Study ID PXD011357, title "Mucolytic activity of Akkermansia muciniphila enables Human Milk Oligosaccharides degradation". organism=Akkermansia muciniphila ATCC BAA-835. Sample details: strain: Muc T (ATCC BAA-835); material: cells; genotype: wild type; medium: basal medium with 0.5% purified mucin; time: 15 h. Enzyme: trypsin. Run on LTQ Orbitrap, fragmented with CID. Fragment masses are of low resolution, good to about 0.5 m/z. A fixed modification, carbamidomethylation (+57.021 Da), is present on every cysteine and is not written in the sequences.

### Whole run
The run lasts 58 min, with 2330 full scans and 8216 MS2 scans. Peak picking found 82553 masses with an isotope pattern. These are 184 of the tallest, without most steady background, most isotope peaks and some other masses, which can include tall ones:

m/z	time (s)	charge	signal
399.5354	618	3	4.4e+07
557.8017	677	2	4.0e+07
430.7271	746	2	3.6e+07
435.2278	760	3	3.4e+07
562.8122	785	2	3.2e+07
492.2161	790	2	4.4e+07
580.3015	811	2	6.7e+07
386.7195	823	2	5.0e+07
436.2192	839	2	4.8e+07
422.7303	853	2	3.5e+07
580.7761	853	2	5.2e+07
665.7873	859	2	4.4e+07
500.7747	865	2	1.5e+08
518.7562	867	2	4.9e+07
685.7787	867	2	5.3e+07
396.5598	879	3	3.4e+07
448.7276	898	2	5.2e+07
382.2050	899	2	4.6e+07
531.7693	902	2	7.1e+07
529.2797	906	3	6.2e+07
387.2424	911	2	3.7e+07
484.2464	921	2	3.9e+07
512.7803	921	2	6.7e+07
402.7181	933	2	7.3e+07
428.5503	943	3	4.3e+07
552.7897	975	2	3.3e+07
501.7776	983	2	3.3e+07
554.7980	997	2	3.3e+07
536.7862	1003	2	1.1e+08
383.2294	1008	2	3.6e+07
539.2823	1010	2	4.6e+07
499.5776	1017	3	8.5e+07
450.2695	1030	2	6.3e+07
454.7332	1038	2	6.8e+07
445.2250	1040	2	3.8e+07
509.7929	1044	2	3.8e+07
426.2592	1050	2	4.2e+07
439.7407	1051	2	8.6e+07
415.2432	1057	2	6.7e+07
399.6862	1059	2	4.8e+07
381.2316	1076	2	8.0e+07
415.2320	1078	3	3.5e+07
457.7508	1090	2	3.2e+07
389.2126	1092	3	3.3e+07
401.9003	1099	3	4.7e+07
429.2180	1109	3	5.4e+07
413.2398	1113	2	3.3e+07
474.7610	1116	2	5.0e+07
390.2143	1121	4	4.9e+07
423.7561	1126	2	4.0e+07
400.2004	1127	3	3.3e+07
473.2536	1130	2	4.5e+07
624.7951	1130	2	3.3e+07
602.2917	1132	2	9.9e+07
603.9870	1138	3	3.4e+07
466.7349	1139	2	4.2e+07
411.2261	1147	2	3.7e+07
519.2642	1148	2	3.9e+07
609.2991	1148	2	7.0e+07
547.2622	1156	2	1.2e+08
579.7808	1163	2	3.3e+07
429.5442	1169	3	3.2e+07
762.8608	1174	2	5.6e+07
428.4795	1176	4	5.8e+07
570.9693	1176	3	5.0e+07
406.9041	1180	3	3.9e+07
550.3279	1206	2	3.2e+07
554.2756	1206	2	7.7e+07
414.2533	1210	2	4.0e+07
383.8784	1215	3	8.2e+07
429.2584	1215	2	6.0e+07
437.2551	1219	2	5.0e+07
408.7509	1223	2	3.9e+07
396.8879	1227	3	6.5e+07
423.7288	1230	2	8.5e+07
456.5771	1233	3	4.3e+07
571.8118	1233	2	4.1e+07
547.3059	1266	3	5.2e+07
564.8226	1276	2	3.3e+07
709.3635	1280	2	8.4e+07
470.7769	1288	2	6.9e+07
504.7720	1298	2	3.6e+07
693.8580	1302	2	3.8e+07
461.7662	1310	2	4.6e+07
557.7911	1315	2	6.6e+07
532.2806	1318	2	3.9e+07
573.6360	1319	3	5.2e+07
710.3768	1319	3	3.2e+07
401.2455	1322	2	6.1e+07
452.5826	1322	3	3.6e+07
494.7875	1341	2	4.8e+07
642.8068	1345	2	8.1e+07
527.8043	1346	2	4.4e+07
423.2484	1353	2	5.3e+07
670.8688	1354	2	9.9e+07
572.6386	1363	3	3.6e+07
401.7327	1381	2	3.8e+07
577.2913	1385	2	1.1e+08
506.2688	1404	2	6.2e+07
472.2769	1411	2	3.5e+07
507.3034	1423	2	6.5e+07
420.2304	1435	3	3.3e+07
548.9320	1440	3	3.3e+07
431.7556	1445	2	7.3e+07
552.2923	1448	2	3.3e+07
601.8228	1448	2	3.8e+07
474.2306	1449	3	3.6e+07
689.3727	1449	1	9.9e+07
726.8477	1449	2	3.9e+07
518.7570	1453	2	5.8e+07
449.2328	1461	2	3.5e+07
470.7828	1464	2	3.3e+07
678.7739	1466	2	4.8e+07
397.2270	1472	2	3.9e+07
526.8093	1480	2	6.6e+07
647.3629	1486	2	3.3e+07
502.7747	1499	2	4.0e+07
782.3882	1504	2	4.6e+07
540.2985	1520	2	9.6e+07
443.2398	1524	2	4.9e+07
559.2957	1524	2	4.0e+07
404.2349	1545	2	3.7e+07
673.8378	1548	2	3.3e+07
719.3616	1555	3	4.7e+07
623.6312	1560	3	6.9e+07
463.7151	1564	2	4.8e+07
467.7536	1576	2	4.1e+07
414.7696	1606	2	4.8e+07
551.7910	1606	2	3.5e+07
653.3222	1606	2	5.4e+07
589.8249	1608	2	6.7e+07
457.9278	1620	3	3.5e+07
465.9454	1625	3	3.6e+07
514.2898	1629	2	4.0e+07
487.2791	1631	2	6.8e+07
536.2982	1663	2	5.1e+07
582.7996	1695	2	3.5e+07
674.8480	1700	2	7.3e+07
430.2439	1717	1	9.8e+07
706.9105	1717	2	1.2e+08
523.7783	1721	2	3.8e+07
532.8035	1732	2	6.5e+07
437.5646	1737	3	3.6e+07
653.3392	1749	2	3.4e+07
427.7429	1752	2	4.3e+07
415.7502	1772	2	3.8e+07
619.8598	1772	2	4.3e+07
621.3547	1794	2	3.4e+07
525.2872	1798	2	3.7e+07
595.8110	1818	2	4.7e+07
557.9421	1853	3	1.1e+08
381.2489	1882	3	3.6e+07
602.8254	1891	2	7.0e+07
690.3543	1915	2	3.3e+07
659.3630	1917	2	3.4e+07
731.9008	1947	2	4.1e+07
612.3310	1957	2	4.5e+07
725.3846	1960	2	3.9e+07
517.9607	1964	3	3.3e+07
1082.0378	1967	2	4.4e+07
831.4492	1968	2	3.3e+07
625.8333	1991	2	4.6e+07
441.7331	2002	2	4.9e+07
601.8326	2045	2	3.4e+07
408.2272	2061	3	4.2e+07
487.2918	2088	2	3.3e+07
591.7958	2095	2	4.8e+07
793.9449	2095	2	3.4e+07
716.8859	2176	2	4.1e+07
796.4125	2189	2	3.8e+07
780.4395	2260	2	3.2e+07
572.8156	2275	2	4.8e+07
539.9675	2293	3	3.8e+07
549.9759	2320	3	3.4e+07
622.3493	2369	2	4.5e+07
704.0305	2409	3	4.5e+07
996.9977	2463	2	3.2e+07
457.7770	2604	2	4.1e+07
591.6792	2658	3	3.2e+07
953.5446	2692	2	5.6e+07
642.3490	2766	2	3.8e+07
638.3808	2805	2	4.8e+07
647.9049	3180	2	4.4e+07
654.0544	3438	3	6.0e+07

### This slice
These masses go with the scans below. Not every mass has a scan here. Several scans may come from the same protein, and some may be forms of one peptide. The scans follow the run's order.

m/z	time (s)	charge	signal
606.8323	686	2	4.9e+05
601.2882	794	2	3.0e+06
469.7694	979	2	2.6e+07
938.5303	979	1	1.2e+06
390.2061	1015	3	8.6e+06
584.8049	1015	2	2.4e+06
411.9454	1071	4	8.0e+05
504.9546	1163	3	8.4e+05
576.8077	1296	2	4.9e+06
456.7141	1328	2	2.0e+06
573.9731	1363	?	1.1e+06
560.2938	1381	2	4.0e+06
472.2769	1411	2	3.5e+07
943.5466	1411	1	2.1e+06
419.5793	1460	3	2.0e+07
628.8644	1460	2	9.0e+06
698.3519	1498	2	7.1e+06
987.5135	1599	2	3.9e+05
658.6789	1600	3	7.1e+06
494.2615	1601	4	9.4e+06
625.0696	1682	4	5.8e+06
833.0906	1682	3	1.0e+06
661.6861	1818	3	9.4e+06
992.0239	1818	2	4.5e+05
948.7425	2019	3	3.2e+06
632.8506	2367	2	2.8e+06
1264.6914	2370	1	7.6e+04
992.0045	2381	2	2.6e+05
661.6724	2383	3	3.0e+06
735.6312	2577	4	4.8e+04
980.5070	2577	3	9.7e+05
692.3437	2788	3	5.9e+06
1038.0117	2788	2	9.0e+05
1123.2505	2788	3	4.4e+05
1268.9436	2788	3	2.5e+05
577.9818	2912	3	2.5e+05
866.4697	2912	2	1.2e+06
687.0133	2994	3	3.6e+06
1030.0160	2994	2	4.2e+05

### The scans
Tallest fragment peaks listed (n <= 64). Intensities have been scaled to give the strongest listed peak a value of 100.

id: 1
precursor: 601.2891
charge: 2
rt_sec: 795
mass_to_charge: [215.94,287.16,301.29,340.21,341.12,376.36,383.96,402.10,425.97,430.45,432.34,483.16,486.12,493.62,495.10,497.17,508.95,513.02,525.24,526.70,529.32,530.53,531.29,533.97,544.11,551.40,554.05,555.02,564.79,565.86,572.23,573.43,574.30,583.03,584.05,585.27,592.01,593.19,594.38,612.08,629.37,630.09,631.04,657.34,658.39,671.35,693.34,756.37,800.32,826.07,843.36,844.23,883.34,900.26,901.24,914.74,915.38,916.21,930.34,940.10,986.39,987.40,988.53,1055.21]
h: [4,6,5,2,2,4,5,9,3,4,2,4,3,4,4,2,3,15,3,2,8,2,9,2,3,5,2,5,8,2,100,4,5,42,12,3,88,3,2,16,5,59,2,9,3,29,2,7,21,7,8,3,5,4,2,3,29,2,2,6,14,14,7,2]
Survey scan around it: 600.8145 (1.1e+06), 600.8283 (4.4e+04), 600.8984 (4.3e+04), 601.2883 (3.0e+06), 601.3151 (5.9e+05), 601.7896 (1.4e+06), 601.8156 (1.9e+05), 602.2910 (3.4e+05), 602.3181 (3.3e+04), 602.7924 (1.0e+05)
Candidate sequences: {"SGAADEVPVNDK": "firm, 99%"}
Fragment annotation: 215.94 b3; 287.16 b4; 402.10 b5; 513.02 b6-H2O; 529.32 y10++; 531.29 b6; 572.23 y5; 592.01 prec-H2O++; 612.08 b7-H2O; 630.09 b7; 631.04 b7 iso1; 671.35 y6; 800.32 y7; 915.38 y8; 916.21 y8 iso1; 986.39 y9

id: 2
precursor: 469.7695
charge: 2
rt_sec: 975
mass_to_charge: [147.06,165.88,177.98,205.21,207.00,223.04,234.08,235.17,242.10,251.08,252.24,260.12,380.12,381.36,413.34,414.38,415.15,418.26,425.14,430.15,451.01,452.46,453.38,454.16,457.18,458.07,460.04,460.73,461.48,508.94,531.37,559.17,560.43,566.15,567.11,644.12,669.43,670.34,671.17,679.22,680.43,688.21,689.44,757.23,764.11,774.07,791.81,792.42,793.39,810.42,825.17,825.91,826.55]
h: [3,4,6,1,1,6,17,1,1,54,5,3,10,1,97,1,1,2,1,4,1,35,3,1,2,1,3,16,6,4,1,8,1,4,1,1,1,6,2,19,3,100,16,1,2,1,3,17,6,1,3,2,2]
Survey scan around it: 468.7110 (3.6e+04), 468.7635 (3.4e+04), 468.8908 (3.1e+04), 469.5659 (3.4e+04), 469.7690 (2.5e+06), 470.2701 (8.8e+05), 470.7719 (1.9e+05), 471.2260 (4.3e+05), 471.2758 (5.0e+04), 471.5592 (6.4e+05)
Candidate sequences: {"LHEEGILK": "firm, 99%"}
Fragment annotation: 147.06 y1; 223.04 a2; 234.08 b2-NH3; 251.08 b2; 260.12 y2; 380.12 b3; 413.34 y7++; 430.15 y4; 460.73 prec-H2O++; 559.17 y5; 566.15 b5; 567.11 b5 iso1; 670.34 y6-H2O; 671.17 y6-H2O iso1; 679.22 b6; 688.21 y6; 792.42 b7; 793.39 b7 iso1

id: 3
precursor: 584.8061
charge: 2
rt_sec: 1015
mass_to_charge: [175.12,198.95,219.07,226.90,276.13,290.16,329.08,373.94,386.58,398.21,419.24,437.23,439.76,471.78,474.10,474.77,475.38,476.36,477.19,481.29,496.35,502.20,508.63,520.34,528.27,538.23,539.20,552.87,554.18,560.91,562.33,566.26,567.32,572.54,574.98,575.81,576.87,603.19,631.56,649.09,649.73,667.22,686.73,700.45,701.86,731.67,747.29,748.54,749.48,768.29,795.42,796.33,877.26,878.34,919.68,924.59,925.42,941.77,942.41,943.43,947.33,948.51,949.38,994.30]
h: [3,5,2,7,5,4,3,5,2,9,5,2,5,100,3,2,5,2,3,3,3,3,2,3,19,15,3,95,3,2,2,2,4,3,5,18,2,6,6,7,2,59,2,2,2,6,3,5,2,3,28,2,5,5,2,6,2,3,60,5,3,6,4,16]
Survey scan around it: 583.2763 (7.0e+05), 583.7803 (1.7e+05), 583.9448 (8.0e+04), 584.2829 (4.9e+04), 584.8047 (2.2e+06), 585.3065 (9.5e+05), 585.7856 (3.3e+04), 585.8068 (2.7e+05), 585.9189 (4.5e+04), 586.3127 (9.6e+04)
Candidate sequences: {"IIFKETM[Oxidation]DR": "firm, 99%"}
Fragment annotation: 175.12 y1; 290.16 y2; 398.21 y6++; 437.23 y3; 471.78 y7++; 502.20 b4; 528.27 y8++; 538.23 y4; 539.20 y4 iso1; 575.81 prec-H2O++; 667.22 y5; 795.42 y6; 796.33 y6 iso1; 942.41 y7; 943.43 y7 iso1; 994.30 b8

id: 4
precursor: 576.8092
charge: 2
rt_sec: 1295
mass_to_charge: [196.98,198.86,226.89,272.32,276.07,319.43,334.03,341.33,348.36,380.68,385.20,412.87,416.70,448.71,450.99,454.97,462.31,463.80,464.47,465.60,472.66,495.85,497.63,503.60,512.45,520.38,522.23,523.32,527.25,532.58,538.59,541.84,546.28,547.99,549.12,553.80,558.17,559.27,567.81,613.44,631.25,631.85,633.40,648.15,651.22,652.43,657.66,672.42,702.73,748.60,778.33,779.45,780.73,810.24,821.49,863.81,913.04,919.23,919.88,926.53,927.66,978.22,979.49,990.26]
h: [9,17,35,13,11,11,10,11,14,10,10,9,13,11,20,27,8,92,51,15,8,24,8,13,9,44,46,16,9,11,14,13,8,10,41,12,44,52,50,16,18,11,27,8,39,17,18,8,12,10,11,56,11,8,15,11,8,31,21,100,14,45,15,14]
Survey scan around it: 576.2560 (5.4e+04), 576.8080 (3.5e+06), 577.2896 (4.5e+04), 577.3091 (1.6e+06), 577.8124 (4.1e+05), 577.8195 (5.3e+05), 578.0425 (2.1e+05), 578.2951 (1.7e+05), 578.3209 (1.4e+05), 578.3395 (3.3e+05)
Relative to scan 3, the neutral mass is about 15.99 Da lighter. Shifted by that mass: scan 3's b8 to 978.22, y4 to 522.23, y5 to 651.22, y6 to 779.45, y7 to 926.53.
Candidate sequences: {"IIFKETMDR": "firm, 99%"}
Fragment annotation: 226.89 b2; 463.80 y7++; 520.38 y8++; 522.23 y4; 523.32 y4 iso1; 567.81 prec-H2O++; 631.25 b5; 651.22 y5; 779.45 y6; 926.53 y7; 927.66 y7 iso1; 978.22 b8

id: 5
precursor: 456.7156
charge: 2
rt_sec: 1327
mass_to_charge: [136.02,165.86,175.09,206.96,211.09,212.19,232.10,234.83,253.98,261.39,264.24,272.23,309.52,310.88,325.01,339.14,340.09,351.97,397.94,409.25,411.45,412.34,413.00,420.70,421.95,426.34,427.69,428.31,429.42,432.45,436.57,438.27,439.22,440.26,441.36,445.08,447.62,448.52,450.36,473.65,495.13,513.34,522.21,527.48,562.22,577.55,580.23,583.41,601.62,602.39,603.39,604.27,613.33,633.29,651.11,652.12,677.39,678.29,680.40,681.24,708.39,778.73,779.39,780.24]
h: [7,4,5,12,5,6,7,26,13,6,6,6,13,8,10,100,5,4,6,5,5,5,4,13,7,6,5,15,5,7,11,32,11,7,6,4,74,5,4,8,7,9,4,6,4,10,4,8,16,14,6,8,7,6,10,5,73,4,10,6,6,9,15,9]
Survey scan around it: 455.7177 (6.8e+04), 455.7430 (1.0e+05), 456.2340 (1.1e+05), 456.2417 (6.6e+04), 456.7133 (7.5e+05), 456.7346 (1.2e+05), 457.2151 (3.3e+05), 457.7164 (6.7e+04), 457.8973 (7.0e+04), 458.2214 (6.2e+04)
Candidate sequences: none found

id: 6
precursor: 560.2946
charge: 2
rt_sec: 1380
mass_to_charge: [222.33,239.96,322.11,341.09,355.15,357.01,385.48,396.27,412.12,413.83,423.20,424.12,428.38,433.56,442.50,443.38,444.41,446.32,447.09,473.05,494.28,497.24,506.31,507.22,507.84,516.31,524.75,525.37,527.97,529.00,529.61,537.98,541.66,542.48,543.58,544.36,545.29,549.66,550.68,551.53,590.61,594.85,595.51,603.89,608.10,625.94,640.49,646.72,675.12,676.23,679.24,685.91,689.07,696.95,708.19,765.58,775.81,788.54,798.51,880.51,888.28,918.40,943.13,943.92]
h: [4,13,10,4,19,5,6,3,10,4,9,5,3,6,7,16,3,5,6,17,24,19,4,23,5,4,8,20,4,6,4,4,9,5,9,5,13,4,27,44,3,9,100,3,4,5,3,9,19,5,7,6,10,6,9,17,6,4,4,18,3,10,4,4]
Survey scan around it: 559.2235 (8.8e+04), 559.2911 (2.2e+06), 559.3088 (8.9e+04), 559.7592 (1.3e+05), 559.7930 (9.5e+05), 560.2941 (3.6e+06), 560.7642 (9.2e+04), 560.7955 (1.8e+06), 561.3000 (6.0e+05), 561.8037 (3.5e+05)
Candidate sequences: {"[Gln->pyro-Glu]-QKDGITATFR": "firm, 99%"}
Fragment annotation: 239.96 b2; 322.11 y2; 355.15 b3; 412.12 b4; 423.20 y3; 494.28 y4; 497.24 a5; 507.22 b5-H2O; 525.37 b5; 551.53 prec-H2O++; 595.51 y5; 679.24 b7-H2O; 708.19 y6; 765.58 y7; 798.51 b8; 880.51 y8

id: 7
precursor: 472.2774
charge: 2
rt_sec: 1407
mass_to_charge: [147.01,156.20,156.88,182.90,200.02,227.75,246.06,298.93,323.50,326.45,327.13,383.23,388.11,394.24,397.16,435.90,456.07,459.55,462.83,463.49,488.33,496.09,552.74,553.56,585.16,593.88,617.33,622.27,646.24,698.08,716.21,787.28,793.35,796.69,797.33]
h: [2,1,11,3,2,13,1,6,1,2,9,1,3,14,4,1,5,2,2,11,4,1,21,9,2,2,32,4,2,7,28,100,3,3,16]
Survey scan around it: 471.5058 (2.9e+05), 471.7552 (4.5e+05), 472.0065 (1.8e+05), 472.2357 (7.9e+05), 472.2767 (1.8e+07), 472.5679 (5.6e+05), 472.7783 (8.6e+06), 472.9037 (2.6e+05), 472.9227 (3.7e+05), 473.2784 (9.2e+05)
Candidate sequences: {"GVAVEEIVK": "firm, 99%"}
Fragment annotation: 156.88 b2; 227.75 b3; 246.06 y2; 298.93 a4; 327.13 b4; 394.24 y7++; 456.07 b5; 488.33 y4; 585.16 b6; 617.33 y5; 716.21 y6; 787.28 y7; 797.33 b8

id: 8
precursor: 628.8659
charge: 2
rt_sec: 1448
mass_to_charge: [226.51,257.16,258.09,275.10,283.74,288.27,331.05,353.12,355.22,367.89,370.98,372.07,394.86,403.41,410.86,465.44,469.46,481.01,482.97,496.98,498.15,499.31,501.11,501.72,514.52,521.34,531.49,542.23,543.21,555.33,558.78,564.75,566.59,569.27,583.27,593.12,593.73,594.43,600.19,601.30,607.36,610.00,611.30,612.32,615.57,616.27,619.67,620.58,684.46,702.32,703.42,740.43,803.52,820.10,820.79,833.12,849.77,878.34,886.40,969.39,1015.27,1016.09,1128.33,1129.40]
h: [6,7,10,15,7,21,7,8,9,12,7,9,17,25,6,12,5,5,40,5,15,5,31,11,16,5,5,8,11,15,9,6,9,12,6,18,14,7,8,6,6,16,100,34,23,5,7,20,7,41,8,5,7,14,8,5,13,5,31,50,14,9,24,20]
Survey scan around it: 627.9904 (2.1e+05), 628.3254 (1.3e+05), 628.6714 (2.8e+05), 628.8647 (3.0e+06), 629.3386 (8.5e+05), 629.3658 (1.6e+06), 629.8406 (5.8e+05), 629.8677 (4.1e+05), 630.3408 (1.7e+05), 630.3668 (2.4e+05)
Candidate sequences: {"KLEALSTPELR": "firm, 99%"}
Fragment annotation: 288.27 y2; 353.12 b3-H2O; 370.98 b3; 555.33 b5; 564.75 y10++; 684.46 y6-H2O; 702.32 y6; 703.42 y6 iso1; 886.40 y8; 969.39 b9; 1015.27 y9; 1016.09 y9 iso1; 1128.33 y10; 1129.40 y10 iso1

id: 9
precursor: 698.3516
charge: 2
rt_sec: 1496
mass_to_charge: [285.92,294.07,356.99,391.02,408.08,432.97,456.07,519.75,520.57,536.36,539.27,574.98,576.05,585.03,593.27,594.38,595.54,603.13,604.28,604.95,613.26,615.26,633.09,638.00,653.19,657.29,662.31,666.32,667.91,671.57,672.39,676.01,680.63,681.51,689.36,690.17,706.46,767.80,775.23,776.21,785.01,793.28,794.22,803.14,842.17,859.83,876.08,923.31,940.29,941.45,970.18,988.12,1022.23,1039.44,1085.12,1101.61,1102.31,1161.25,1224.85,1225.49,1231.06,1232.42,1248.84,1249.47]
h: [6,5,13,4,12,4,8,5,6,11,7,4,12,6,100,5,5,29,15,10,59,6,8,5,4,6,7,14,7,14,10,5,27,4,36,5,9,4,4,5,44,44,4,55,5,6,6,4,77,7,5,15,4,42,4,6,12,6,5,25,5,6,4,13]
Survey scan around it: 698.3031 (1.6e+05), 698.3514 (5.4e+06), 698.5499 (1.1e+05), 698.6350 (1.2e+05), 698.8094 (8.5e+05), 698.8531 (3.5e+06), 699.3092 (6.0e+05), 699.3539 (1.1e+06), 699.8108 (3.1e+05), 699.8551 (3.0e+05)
Candidate sequences: {"AVGEVM[Oxidation]SIGQNFK": "firm, 99%"}
Fragment annotation: 294.07 y2; 356.99 b4; 391.02 y3-NH3; 408.08 y3; 456.07 b5; 593.27 y5; 594.38 y5 iso1; 603.13 b6; 604.28 b6 iso1; 613.26 y11++; 689.36 prec-H2O++; 706.46 y6; 776.21 y7-NH3; 793.28 y7; 794.22 y7 iso1; 803.14 b8; 923.31 y8-NH3; 940.29 y8; 941.45 y8 iso1; 1039.44 y9; 1102.31 b11; 1225.49 y11; 1232.42 b12-NH3; 1249.47 b12

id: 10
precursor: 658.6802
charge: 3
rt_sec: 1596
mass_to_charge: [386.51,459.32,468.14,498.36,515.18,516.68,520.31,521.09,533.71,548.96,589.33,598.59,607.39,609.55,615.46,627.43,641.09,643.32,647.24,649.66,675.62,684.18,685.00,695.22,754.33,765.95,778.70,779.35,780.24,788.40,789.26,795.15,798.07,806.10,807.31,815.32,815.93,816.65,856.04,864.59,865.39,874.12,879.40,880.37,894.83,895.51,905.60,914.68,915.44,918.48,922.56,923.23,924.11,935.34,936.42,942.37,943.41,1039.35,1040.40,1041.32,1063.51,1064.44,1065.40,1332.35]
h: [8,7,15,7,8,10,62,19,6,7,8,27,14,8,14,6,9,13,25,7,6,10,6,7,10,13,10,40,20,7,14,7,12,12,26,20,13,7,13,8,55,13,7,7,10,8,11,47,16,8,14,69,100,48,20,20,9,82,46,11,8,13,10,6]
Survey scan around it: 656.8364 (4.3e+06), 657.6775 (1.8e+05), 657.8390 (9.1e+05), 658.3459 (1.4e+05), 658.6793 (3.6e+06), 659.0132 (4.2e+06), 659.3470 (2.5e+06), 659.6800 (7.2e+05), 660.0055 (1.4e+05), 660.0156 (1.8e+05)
Candidate sequences: {"KGSLEKYEPYGDYVVVK": "firm, 99%"}
Fragment annotation: 459.32 b8-H2O++; 468.14 b8++; 515.18 b5; 516.68 b9++; 520.31 y9++; 598.59 b10++; 607.39 y5; 643.32 b6; 684.18 b12++; 765.95 b13++; 779.35 y7; 780.24 y7 iso1; 788.40 b7-H2O; 789.26 b7-NH3; 815.32 b14++; 856.04 b15-H2O++; 865.39 b15++; 894.83 y15++; 914.68 b16++; 923.23 y16++; 935.34 b8; 936.42 b8 iso1; 942.37 y8; 943.41 y8 iso1; 1039.35 y9; 1040.40 y9 iso1

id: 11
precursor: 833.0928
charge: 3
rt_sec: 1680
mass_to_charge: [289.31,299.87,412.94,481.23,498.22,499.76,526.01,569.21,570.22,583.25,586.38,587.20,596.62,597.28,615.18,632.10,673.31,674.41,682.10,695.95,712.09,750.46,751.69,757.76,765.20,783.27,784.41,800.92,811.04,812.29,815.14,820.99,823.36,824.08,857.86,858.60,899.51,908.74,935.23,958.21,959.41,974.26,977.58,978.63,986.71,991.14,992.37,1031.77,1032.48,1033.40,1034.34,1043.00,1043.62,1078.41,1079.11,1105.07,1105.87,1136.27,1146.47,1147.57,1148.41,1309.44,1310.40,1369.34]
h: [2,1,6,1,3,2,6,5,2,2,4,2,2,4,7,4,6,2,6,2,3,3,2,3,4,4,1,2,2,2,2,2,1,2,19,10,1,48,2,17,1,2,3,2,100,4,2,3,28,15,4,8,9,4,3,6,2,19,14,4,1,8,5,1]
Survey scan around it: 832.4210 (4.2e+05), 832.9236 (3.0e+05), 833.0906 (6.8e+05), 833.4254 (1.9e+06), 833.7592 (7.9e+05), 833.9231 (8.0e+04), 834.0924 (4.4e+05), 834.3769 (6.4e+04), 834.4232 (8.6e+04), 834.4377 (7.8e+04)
Candidate sequences: {"ILDAIGVTGGTNVQFAHNREDNR": "good, 90%"}
Fragment annotation: 412.94 b4; 499.76 b11++; 526.01 b5; 597.28 b13-H2O++; 682.10 b7; 765.20 b8-H2O; 783.27 b8; 784.41 b8 iso1; 800.92 y13++; 857.86 y15++; 908.74 y16++; 958.21 y17++; 986.71 y18++; 1043.00 y19++; 1078.41 y20++; 1105.07 b21++; 1136.27 y21++

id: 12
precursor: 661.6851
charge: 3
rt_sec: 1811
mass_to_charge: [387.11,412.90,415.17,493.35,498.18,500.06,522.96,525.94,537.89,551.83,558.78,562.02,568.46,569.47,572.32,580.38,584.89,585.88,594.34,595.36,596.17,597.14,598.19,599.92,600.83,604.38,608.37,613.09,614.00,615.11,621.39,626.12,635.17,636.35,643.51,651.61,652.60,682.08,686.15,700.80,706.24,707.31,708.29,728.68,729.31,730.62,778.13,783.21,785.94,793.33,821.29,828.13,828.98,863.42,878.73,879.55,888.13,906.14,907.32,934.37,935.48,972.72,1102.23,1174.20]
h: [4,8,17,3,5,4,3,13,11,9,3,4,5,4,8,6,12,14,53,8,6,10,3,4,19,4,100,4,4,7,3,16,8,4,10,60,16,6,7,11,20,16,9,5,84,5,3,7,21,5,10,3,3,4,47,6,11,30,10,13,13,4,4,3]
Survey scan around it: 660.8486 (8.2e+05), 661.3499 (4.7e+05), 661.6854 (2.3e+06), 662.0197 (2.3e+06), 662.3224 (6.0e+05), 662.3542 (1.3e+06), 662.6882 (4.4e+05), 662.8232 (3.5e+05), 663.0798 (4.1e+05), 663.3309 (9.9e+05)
Relative to scan 11, this peptide measures about 514.22 Da lighter. Shifted by that mass, divided by the ion's charge: scan 11's y15++ to 600.83 (y11++ here), y16++ to 651.61 (y12++ here), y17++ to 700.80 (y13++ here), y18++ to 729.31 (y14++ here), y19++ to 785.94 (y15++ here).
Candidate sequences: {"ILDAIGVTGGTNVQFAHNR": "firm, 99%"}
Fragment annotation: 572.32 y10++; 600.83 y11++; 651.61 y12++; 700.80 y13++; 729.31 y14++; 785.94 y15++; 821.29 y16++; 878.73 y17++; 935.48 y18++

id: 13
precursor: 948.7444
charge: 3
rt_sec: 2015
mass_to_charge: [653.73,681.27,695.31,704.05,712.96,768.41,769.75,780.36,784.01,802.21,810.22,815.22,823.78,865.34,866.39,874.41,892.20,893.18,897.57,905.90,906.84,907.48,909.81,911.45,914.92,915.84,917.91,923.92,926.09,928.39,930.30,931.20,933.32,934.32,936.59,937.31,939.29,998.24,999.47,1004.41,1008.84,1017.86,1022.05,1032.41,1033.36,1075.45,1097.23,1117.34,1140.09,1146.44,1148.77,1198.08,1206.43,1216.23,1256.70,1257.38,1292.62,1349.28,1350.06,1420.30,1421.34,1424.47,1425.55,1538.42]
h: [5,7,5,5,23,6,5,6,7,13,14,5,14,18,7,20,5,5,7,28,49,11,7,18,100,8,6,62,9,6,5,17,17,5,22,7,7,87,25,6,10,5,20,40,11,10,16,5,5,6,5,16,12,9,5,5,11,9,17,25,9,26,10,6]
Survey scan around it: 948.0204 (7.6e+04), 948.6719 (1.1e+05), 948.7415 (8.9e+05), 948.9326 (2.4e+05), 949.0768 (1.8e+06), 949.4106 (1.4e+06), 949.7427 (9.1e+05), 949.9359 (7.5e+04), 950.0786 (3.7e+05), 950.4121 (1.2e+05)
Candidate sequences: {"DHGYESIMVNCNPETVSTDFDTANK": "firm, 99%"}
Fragment annotation: 653.73 b11++; 695.31 y6; 712.96 y13++; 769.75 y14++; 802.21 b7; 810.22 y7; 823.78 b14++; 865.34 b15-H2O++; 874.41 b15++; 893.18 y8-H2O; 906.84 y16++; 911.45 y8; 914.92 b16-H2O++; 923.92 b16++; 933.32 b8; 934.32 b8 iso1; 998.24 y9; 1008.84 b18-H2O++; 1017.86 b18++; 1022.05 y18++; 1032.41 b9; 1033.36 b9 iso1; 1075.45 b19++; 1097.23 y10; 1146.44 b10; 1148.77 b20++; 1206.43 b21++; 1292.62 b23++; 1350.06 b24++; 1420.30 b12; 1421.34 b12 iso1; 1424.47 y13; 1425.55 y13 iso1; 1538.42 y14

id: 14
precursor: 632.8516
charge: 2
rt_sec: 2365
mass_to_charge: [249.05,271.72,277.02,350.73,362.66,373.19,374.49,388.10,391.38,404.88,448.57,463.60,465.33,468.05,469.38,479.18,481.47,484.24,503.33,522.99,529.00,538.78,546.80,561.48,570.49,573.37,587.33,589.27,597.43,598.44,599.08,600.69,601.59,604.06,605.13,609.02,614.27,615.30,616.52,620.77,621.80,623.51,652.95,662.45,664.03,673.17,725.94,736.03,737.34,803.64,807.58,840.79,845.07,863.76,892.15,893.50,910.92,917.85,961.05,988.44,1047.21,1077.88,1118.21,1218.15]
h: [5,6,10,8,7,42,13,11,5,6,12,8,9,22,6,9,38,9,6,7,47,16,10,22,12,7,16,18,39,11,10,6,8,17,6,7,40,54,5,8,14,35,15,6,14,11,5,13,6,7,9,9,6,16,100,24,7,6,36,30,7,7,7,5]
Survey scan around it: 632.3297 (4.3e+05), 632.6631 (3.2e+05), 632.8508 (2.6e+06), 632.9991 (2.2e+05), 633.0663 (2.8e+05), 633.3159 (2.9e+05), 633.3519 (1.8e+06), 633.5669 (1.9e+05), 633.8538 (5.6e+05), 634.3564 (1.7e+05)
Candidate sequences: {"YLAQIFGVPEK": "good, 95%"}
Fragment annotation: 249.05 a2; 277.02 b2; 373.19 y3; 529.00 y5; 589.27 b5; 623.51 prec-H2O++; 736.03 b6; 892.15 b8; 988.44 y9

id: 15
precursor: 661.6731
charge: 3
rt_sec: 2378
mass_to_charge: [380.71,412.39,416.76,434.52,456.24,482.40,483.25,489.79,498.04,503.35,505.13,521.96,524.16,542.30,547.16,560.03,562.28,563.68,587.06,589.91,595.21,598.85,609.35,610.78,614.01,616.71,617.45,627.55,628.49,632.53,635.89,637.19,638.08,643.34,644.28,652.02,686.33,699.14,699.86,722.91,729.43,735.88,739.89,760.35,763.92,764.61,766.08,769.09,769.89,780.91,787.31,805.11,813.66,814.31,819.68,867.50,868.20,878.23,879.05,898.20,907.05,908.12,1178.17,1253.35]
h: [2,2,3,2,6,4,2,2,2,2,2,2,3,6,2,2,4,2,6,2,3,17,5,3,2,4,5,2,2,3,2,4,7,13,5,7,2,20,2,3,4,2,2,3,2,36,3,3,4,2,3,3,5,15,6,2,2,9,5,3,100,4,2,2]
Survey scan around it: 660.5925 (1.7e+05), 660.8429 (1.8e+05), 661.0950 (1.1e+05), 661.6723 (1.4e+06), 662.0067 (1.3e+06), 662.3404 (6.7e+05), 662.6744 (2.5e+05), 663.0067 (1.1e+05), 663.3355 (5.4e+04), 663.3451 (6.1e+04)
Candidate sequences: {"AVGEVMSIGQNFKEAFQK": "good, 90%"}
Fragment annotation: 456.24 b5; 598.85 y10++; 617.45 b12++; 699.14 y12++; 764.61 y13++; 787.31 b8; 814.31 y14++; 878.23 y15++; 907.05 y16++

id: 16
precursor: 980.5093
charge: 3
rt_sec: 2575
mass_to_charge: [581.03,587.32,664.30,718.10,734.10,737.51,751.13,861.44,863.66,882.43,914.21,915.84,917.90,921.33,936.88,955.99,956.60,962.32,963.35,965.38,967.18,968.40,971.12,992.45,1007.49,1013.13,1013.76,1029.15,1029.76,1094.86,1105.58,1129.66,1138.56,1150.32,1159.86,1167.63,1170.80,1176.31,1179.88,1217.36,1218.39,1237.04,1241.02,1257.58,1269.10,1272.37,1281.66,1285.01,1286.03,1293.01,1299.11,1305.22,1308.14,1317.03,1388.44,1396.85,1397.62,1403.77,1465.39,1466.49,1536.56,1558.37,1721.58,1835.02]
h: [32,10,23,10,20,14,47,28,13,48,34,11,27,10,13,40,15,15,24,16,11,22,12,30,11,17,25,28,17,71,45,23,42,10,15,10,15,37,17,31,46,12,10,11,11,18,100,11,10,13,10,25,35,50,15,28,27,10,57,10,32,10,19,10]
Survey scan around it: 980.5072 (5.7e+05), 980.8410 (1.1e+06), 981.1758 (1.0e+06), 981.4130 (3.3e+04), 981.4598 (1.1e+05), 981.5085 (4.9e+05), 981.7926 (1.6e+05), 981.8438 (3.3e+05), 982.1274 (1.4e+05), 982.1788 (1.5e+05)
Candidate sequences: {"KILIIGSGPIIIGQACEFDYSGTQACK": "firm, 99%"}
Fragment annotation: 734.10 y7-NH3; 751.13 y7; 861.44 y15++ or b9-H2O; 882.43 b17++; 914.21 y8; 917.90 y16++; 955.99 b18++; 965.38 y17-H2O++; 992.45 b10; 1013.76 b19++; 1029.15 y9; 1094.86 b20++; 1105.58 b11; 1129.66 b21-H2O++; 1138.56 b21++; 1176.31 y10; 1179.88 y22++; 1217.36 b23++; 1281.66 b24++; 1293.01 y24++; 1305.22 y11; 1308.14 b25-H2O++; 1317.03 b25++; 1403.77 b14; 1465.39 y12; 1466.49 y12 iso1; 1536.56 y13; 1721.58 y15

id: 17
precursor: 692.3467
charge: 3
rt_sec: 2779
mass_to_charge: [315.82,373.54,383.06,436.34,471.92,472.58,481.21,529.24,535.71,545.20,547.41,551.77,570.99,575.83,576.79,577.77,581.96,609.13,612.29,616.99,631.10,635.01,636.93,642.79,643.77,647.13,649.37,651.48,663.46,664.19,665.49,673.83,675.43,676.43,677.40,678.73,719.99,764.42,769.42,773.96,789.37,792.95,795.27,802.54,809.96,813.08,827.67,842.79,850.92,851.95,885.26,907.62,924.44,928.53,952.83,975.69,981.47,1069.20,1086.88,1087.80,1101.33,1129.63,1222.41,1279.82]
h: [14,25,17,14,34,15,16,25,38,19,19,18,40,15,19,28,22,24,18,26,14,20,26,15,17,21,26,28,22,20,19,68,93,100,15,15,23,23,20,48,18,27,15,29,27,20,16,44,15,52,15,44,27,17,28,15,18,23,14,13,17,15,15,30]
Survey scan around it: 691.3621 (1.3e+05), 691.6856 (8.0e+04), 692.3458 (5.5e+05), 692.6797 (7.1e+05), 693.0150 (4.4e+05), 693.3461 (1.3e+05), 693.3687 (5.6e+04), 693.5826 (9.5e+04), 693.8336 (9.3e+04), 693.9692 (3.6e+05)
Candidate sequences: {"EM[Oxidation]GFSDKYLAQIFGVPEK": "good, 90%"}
Fragment annotation: 481.21 b4; 529.24 y5; 551.77 y10++; 570.99 b10-H2O++; 635.01 b11-H2O++; 676.43 y6; 677.40 y6 iso1; 773.96 b13++; 789.37 y7; 802.54 b14++; 851.95 b15++

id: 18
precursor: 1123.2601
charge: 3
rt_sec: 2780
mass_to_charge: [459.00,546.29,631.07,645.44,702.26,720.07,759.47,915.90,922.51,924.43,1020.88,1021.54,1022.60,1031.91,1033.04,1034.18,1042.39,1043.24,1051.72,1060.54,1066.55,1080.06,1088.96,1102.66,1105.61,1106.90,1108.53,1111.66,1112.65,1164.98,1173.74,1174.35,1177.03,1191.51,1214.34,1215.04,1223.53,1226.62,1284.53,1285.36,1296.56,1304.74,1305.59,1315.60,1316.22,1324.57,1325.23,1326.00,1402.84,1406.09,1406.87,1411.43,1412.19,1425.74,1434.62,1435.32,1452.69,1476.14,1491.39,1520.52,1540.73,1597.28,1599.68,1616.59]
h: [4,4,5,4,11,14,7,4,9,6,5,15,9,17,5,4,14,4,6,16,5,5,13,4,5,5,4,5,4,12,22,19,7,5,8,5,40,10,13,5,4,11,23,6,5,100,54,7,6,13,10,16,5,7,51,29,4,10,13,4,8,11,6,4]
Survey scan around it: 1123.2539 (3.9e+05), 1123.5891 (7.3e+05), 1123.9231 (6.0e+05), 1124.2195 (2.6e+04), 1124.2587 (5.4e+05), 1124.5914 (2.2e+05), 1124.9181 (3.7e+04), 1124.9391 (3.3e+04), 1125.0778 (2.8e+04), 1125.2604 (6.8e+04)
Candidate sequences: {"VASELGYPVVLRPAYTMGGTGGGIVYNVEELR": "good, 90%"}
Fragment annotation: 546.29 y4; 645.44 y5; 702.26 b7-H2O; 720.07 b7; 759.47 y6; 922.51 y7; 924.43 b17++; 1021.54 y8; 1022.60 y8 iso1; 1031.91 b20++; 1042.39 y20++; 1060.54 b21++; 1080.06 b22-H2O++; 1088.96 b22++; 1108.53 b23-H2O++; 1164.98 b24-H2O++; 1174.35 b24++; 1177.03 y22++; 1191.51 y10; 1223.53 b25++; 1226.62 y23++; 1284.53 b12; 1285.36 b12 iso1; 1305.59 y12; 1324.57 y25++; 1402.84 b28-H2O++; 1406.09 y26++; 1411.43 b28++; 1425.74 y27-H2O++; 1434.62 y27++; 1452.69 b14; 1476.14 b29++; 1491.39 y28++; 1520.52 y15; 1540.73 b30++; 1597.28 b31++

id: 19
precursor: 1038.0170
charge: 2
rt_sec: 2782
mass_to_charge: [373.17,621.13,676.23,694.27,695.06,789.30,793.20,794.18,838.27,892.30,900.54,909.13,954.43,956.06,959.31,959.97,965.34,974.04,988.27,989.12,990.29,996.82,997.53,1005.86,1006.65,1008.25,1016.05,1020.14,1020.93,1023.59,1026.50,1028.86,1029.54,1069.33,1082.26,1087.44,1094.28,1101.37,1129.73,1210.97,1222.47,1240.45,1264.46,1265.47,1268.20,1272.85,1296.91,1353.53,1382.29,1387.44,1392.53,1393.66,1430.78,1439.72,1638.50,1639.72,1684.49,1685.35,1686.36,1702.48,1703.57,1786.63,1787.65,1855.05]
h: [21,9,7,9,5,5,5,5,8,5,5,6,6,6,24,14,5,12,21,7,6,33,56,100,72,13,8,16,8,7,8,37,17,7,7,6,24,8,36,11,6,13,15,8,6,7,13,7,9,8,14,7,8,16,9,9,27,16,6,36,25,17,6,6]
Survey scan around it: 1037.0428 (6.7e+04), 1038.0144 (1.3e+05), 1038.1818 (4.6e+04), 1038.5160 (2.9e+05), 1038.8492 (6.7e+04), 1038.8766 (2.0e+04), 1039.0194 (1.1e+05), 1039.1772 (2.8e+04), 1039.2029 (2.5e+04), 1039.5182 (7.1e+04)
Against scan 14, this peptide measures about 810.33 Da heavier. Shared peaks include scan 14's y3 and y9. Moved by the same mass: scan 14's b2 to 1087.44 (b9 here), b8 to 1702.48 (b15 here).
Candidate sequences: {"EM[Oxidation]GFSDKYLAQIFGVPEK": "firm, 99%"}
Fragment annotation: 373.17 y3; 676.23 y6; 789.30 y7; 793.20 b7-H2O; 794.18 b7-NH3; 956.06 b8-H2O; 974.04 b8; 988.27 y9; 989.12 y9 iso1; 1028.86 prec-H2O++; 1069.33 b9-H2O; 1087.44 b9; 1101.37 y10; 1264.46 y11; 1265.47 y11 iso1; 1268.20 b11-H2O; 1382.29 b12-NH3; 1392.53 y12; 1393.66 y12 iso1; 1684.49 b15-H2O; 1685.35 b15-H2O iso1; 1702.48 b15; 1703.57 b15 iso1

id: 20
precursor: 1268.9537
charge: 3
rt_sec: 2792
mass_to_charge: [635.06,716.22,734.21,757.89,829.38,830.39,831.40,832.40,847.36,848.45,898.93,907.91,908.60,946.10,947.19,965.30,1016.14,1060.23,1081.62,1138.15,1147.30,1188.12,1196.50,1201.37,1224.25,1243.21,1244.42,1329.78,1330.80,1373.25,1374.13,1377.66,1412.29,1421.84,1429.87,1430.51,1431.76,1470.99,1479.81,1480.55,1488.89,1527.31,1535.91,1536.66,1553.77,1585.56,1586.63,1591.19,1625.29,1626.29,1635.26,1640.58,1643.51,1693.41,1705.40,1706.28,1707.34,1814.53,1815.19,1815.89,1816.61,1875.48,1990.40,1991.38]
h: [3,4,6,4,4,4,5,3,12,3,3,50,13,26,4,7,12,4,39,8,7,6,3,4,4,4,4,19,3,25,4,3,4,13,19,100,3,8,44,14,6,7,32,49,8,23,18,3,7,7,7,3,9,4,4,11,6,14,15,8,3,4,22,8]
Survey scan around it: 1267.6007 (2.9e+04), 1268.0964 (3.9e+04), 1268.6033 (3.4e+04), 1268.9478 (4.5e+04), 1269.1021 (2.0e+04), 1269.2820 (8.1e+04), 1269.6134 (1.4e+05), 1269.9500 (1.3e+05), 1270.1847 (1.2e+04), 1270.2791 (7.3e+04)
Candidate sequences: {"AEGYDVVLVNSNPATIMTDPGMADHTYIEPLTVDR": "good, 90%"}
Fragment annotation: 635.06 b6; 716.22 b7-H2O; 734.21 b7; 847.36 b8; 848.45 b8 iso1; 907.91 y16++; 965.30 y17++; 1016.14 y18++; 1081.62 y19++; 1138.15 y20++; 1224.25 y22++; 1329.78 y24++; 1373.25 y25++; 1430.51 y26++; 1470.99 y27-H2O++ or y27-NH3++; 1479.81 y27++; 1488.89 b28++; 1527.31 y28-H2O++; 1536.66 y28++; 1585.56 y29++; 1635.26 y30++; 1643.51 b16 or y14-NH3; 1814.53 y16; 1815.89 b34++

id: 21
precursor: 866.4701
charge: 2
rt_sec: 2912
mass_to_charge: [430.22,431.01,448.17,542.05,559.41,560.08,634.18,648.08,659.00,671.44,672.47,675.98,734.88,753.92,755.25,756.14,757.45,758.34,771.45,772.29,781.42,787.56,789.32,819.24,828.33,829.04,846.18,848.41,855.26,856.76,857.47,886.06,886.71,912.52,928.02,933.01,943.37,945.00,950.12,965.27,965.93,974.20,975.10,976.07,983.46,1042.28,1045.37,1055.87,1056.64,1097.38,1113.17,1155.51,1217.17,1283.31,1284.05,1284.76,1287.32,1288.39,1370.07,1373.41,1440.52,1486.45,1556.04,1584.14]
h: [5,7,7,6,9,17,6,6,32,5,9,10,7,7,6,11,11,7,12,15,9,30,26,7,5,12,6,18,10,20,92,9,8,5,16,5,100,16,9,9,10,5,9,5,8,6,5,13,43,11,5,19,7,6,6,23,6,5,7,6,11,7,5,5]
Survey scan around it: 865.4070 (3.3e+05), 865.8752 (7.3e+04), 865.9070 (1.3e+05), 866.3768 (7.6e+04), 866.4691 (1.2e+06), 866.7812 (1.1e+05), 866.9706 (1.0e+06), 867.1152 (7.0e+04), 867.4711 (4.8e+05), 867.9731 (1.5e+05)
Candidate sequences: {"QYGVEVIGVDLEAIAR": "firm, 99%"}
Fragment annotation: 431.01 b4-NH3; 448.17 b4; 542.05 y5-NH3; 559.41 y5; 560.08 b5-NH3; 648.08 a6; 659.00 b6-NH3; 672.47 y6; 675.98 b6; 771.45 b7-H2O; 772.29 b7-NH3; 787.56 y7; 789.32 b7; 828.33 b8-H2O; 846.18 b8; 857.47 prec-H2O++; 943.37 y9; 1042.28 b10-H2O; 1056.64 y10; 1155.51 y11 or b11-H2O; 1284.76 y12; 1373.41 b13; 1440.52 y14

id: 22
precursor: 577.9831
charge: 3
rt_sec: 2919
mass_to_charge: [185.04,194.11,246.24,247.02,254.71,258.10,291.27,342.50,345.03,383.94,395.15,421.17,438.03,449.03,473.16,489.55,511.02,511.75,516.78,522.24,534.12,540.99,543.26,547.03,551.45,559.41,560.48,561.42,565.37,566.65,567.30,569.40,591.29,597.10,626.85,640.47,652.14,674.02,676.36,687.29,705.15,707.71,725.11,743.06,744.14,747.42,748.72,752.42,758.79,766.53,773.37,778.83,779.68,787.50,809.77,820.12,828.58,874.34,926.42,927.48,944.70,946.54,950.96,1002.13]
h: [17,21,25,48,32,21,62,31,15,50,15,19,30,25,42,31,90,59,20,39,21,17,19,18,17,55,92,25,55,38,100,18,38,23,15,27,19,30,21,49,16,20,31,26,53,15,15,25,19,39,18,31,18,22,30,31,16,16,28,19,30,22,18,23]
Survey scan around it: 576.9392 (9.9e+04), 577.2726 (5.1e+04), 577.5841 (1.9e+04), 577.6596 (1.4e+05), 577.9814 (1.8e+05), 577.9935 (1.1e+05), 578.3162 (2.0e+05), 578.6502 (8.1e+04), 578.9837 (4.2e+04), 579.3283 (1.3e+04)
The same neutral mass as scan 21, at another charge and at about the same time. Shared peaks include that scan's b6, y5 and y7.
Candidate sequences: {"QYGVEVIGVDLEAIAR": "good, 90%"}
Fragment annotation: 246.24 y2; 473.16 b9++; 559.41 y5; 652.14 b12++; 676.36 b6; 687.29 b13++; 744.14 b14++; 787.50 y7

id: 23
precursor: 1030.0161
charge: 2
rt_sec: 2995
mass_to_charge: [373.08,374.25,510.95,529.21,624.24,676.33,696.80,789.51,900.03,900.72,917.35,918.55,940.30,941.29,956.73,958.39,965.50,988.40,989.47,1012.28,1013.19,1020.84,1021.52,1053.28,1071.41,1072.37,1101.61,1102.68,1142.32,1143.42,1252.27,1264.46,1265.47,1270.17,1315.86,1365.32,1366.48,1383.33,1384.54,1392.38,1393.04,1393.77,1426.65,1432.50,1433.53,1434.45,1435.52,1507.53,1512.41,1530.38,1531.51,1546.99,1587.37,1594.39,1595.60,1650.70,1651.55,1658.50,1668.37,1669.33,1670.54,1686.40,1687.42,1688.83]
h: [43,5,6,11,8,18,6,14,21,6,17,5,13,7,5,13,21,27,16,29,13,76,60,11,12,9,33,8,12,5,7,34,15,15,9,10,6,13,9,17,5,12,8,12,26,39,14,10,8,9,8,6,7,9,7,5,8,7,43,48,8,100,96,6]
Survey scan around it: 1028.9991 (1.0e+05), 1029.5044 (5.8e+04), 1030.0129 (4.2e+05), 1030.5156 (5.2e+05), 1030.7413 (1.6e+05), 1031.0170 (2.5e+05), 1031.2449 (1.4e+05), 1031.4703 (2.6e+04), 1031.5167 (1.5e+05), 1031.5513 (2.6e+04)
Against scan 19, the neutral mass is about 16.00 Da lighter. The peaks in common include scan 19's y3, y6, y9, y10 and y11. Shifted by that mass: that scan's b8 to 958.39, b9 to 1071.41, b15 to 1686.40.
Candidate sequences: {"EMGFSDKYLAQIFGVPEK": "firm, 99%"}
Fragment annotation: 373.08 y3; 374.25 y3 iso1; 510.95 y5-H2O; 529.21 y5; 676.33 y6; 696.80 y12++; 900.03 y16++; 917.35 y8; 940.30 b8-H2O; 958.39 b8; 965.50 y17++; 988.40 y9; 989.47 y9 iso1; 1020.84 prec-H2O++; 1053.28 b9-H2O; 1071.41 b9; 1072.37 b9 iso1; 1101.61 y10; 1102.68 y10 iso1; 1142.32 b10; 1143.42 b10 iso1; 1252.27 b11-H2O; 1264.46 y11; 1265.47 y11 iso1; 1383.33 b12; 1507.53 y13; 1512.41 b13-H2O; 1530.38 b13; 1531.51 b13 iso1; 1587.37 b14; 1686.40 b15; 1687.42 b15 iso1

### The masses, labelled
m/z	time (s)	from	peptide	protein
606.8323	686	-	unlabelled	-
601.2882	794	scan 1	SGAADEVPVNDK	carB
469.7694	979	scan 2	LHEEGILK	carB
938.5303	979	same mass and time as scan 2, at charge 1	LHEEGILK	carB
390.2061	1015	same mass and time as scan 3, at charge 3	IIFKETM[Oxidation]DR	carB
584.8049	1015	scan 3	IIFKETM[Oxidation]DR	carB
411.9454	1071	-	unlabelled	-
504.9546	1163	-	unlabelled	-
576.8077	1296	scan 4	IIFKETMDR	carB
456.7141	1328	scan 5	unlabelled	-
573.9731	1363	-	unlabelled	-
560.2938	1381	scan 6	[Gln->pyro-Glu]-QKDGITATFR	carB
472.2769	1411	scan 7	GVAVEEIVK	carB
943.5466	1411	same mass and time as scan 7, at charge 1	GVAVEEIVK	carB
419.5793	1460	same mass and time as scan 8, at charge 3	KLEALSTPELR	carB
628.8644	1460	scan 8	KLEALSTPELR	carB
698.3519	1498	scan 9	AVGEVM[Oxidation]SIGQNFK	carB
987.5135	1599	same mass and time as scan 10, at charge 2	KGSLEKYEPYGDYVVVK	carB
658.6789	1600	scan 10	KGSLEKYEPYGDYVVVK	carB
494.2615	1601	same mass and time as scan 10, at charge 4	KGSLEKYEPYGDYVVVK	carB
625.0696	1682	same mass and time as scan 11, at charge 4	ILDAIGVTGGTNVQFAHNREDNR	carB
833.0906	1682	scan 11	ILDAIGVTGGTNVQFAHNREDNR	carB
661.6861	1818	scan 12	ILDAIGVTGGTNVQFAHNR	carB
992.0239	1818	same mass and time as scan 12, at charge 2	ILDAIGVTGGTNVQFAHNR	carB
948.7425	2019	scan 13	DHGYESIMVNCNPETVSTDFDTANK	carB
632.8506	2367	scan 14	YLAQIFGVPEK	carB
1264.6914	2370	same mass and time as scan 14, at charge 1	YLAQIFGVPEK	carB
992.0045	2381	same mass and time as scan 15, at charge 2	AVGEVMSIGQNFKEAFQK	carB
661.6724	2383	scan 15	AVGEVMSIGQNFKEAFQK	carB
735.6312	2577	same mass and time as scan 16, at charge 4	KILIIGSGPIIIGQACEFDYSGTQACK	carB
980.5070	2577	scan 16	KILIIGSGPIIIGQACEFDYSGTQACK	carB
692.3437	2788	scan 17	EM[Oxidation]GFSDKYLAQIFGVPEK	carB
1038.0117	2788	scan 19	EM[Oxidation]GFSDKYLAQIFGVPEK	carB
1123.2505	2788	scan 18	VASELGYPVVLRPAYTMGGTGGGIVYNVEELR	carB
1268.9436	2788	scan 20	AEGYDVVLVNSNPATIMTDPGMADHTYIEPLTVDR	carB
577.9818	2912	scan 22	QYGVEVIGVDLEAIAR	carB
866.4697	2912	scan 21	QYGVEVIGVDLEAIAR	carB
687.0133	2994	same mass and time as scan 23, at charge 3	EMGFSDKYLAQIFGVPEK	carB
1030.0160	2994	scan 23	EMGFSDKYLAQIFGVPEK	carB

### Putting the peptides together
- Scans 1, 2, 3, 4, 6, 7, 8, 9, 10, 11, 12, 13, 14, 15, 16, 17, 18, 19, 20, 21, 22 and 23: 18 peptides of Carbamoyl phosphate synthase large chain (carB, B2UPH5). These scans cover residues 9-35, 39-73, 102-125, 130-138, 158-189, 271-293, 339-355, 377-394, 411-421, 442-450, 490-507, 514-523, 541-552 and 584-608 of its 1064 residues.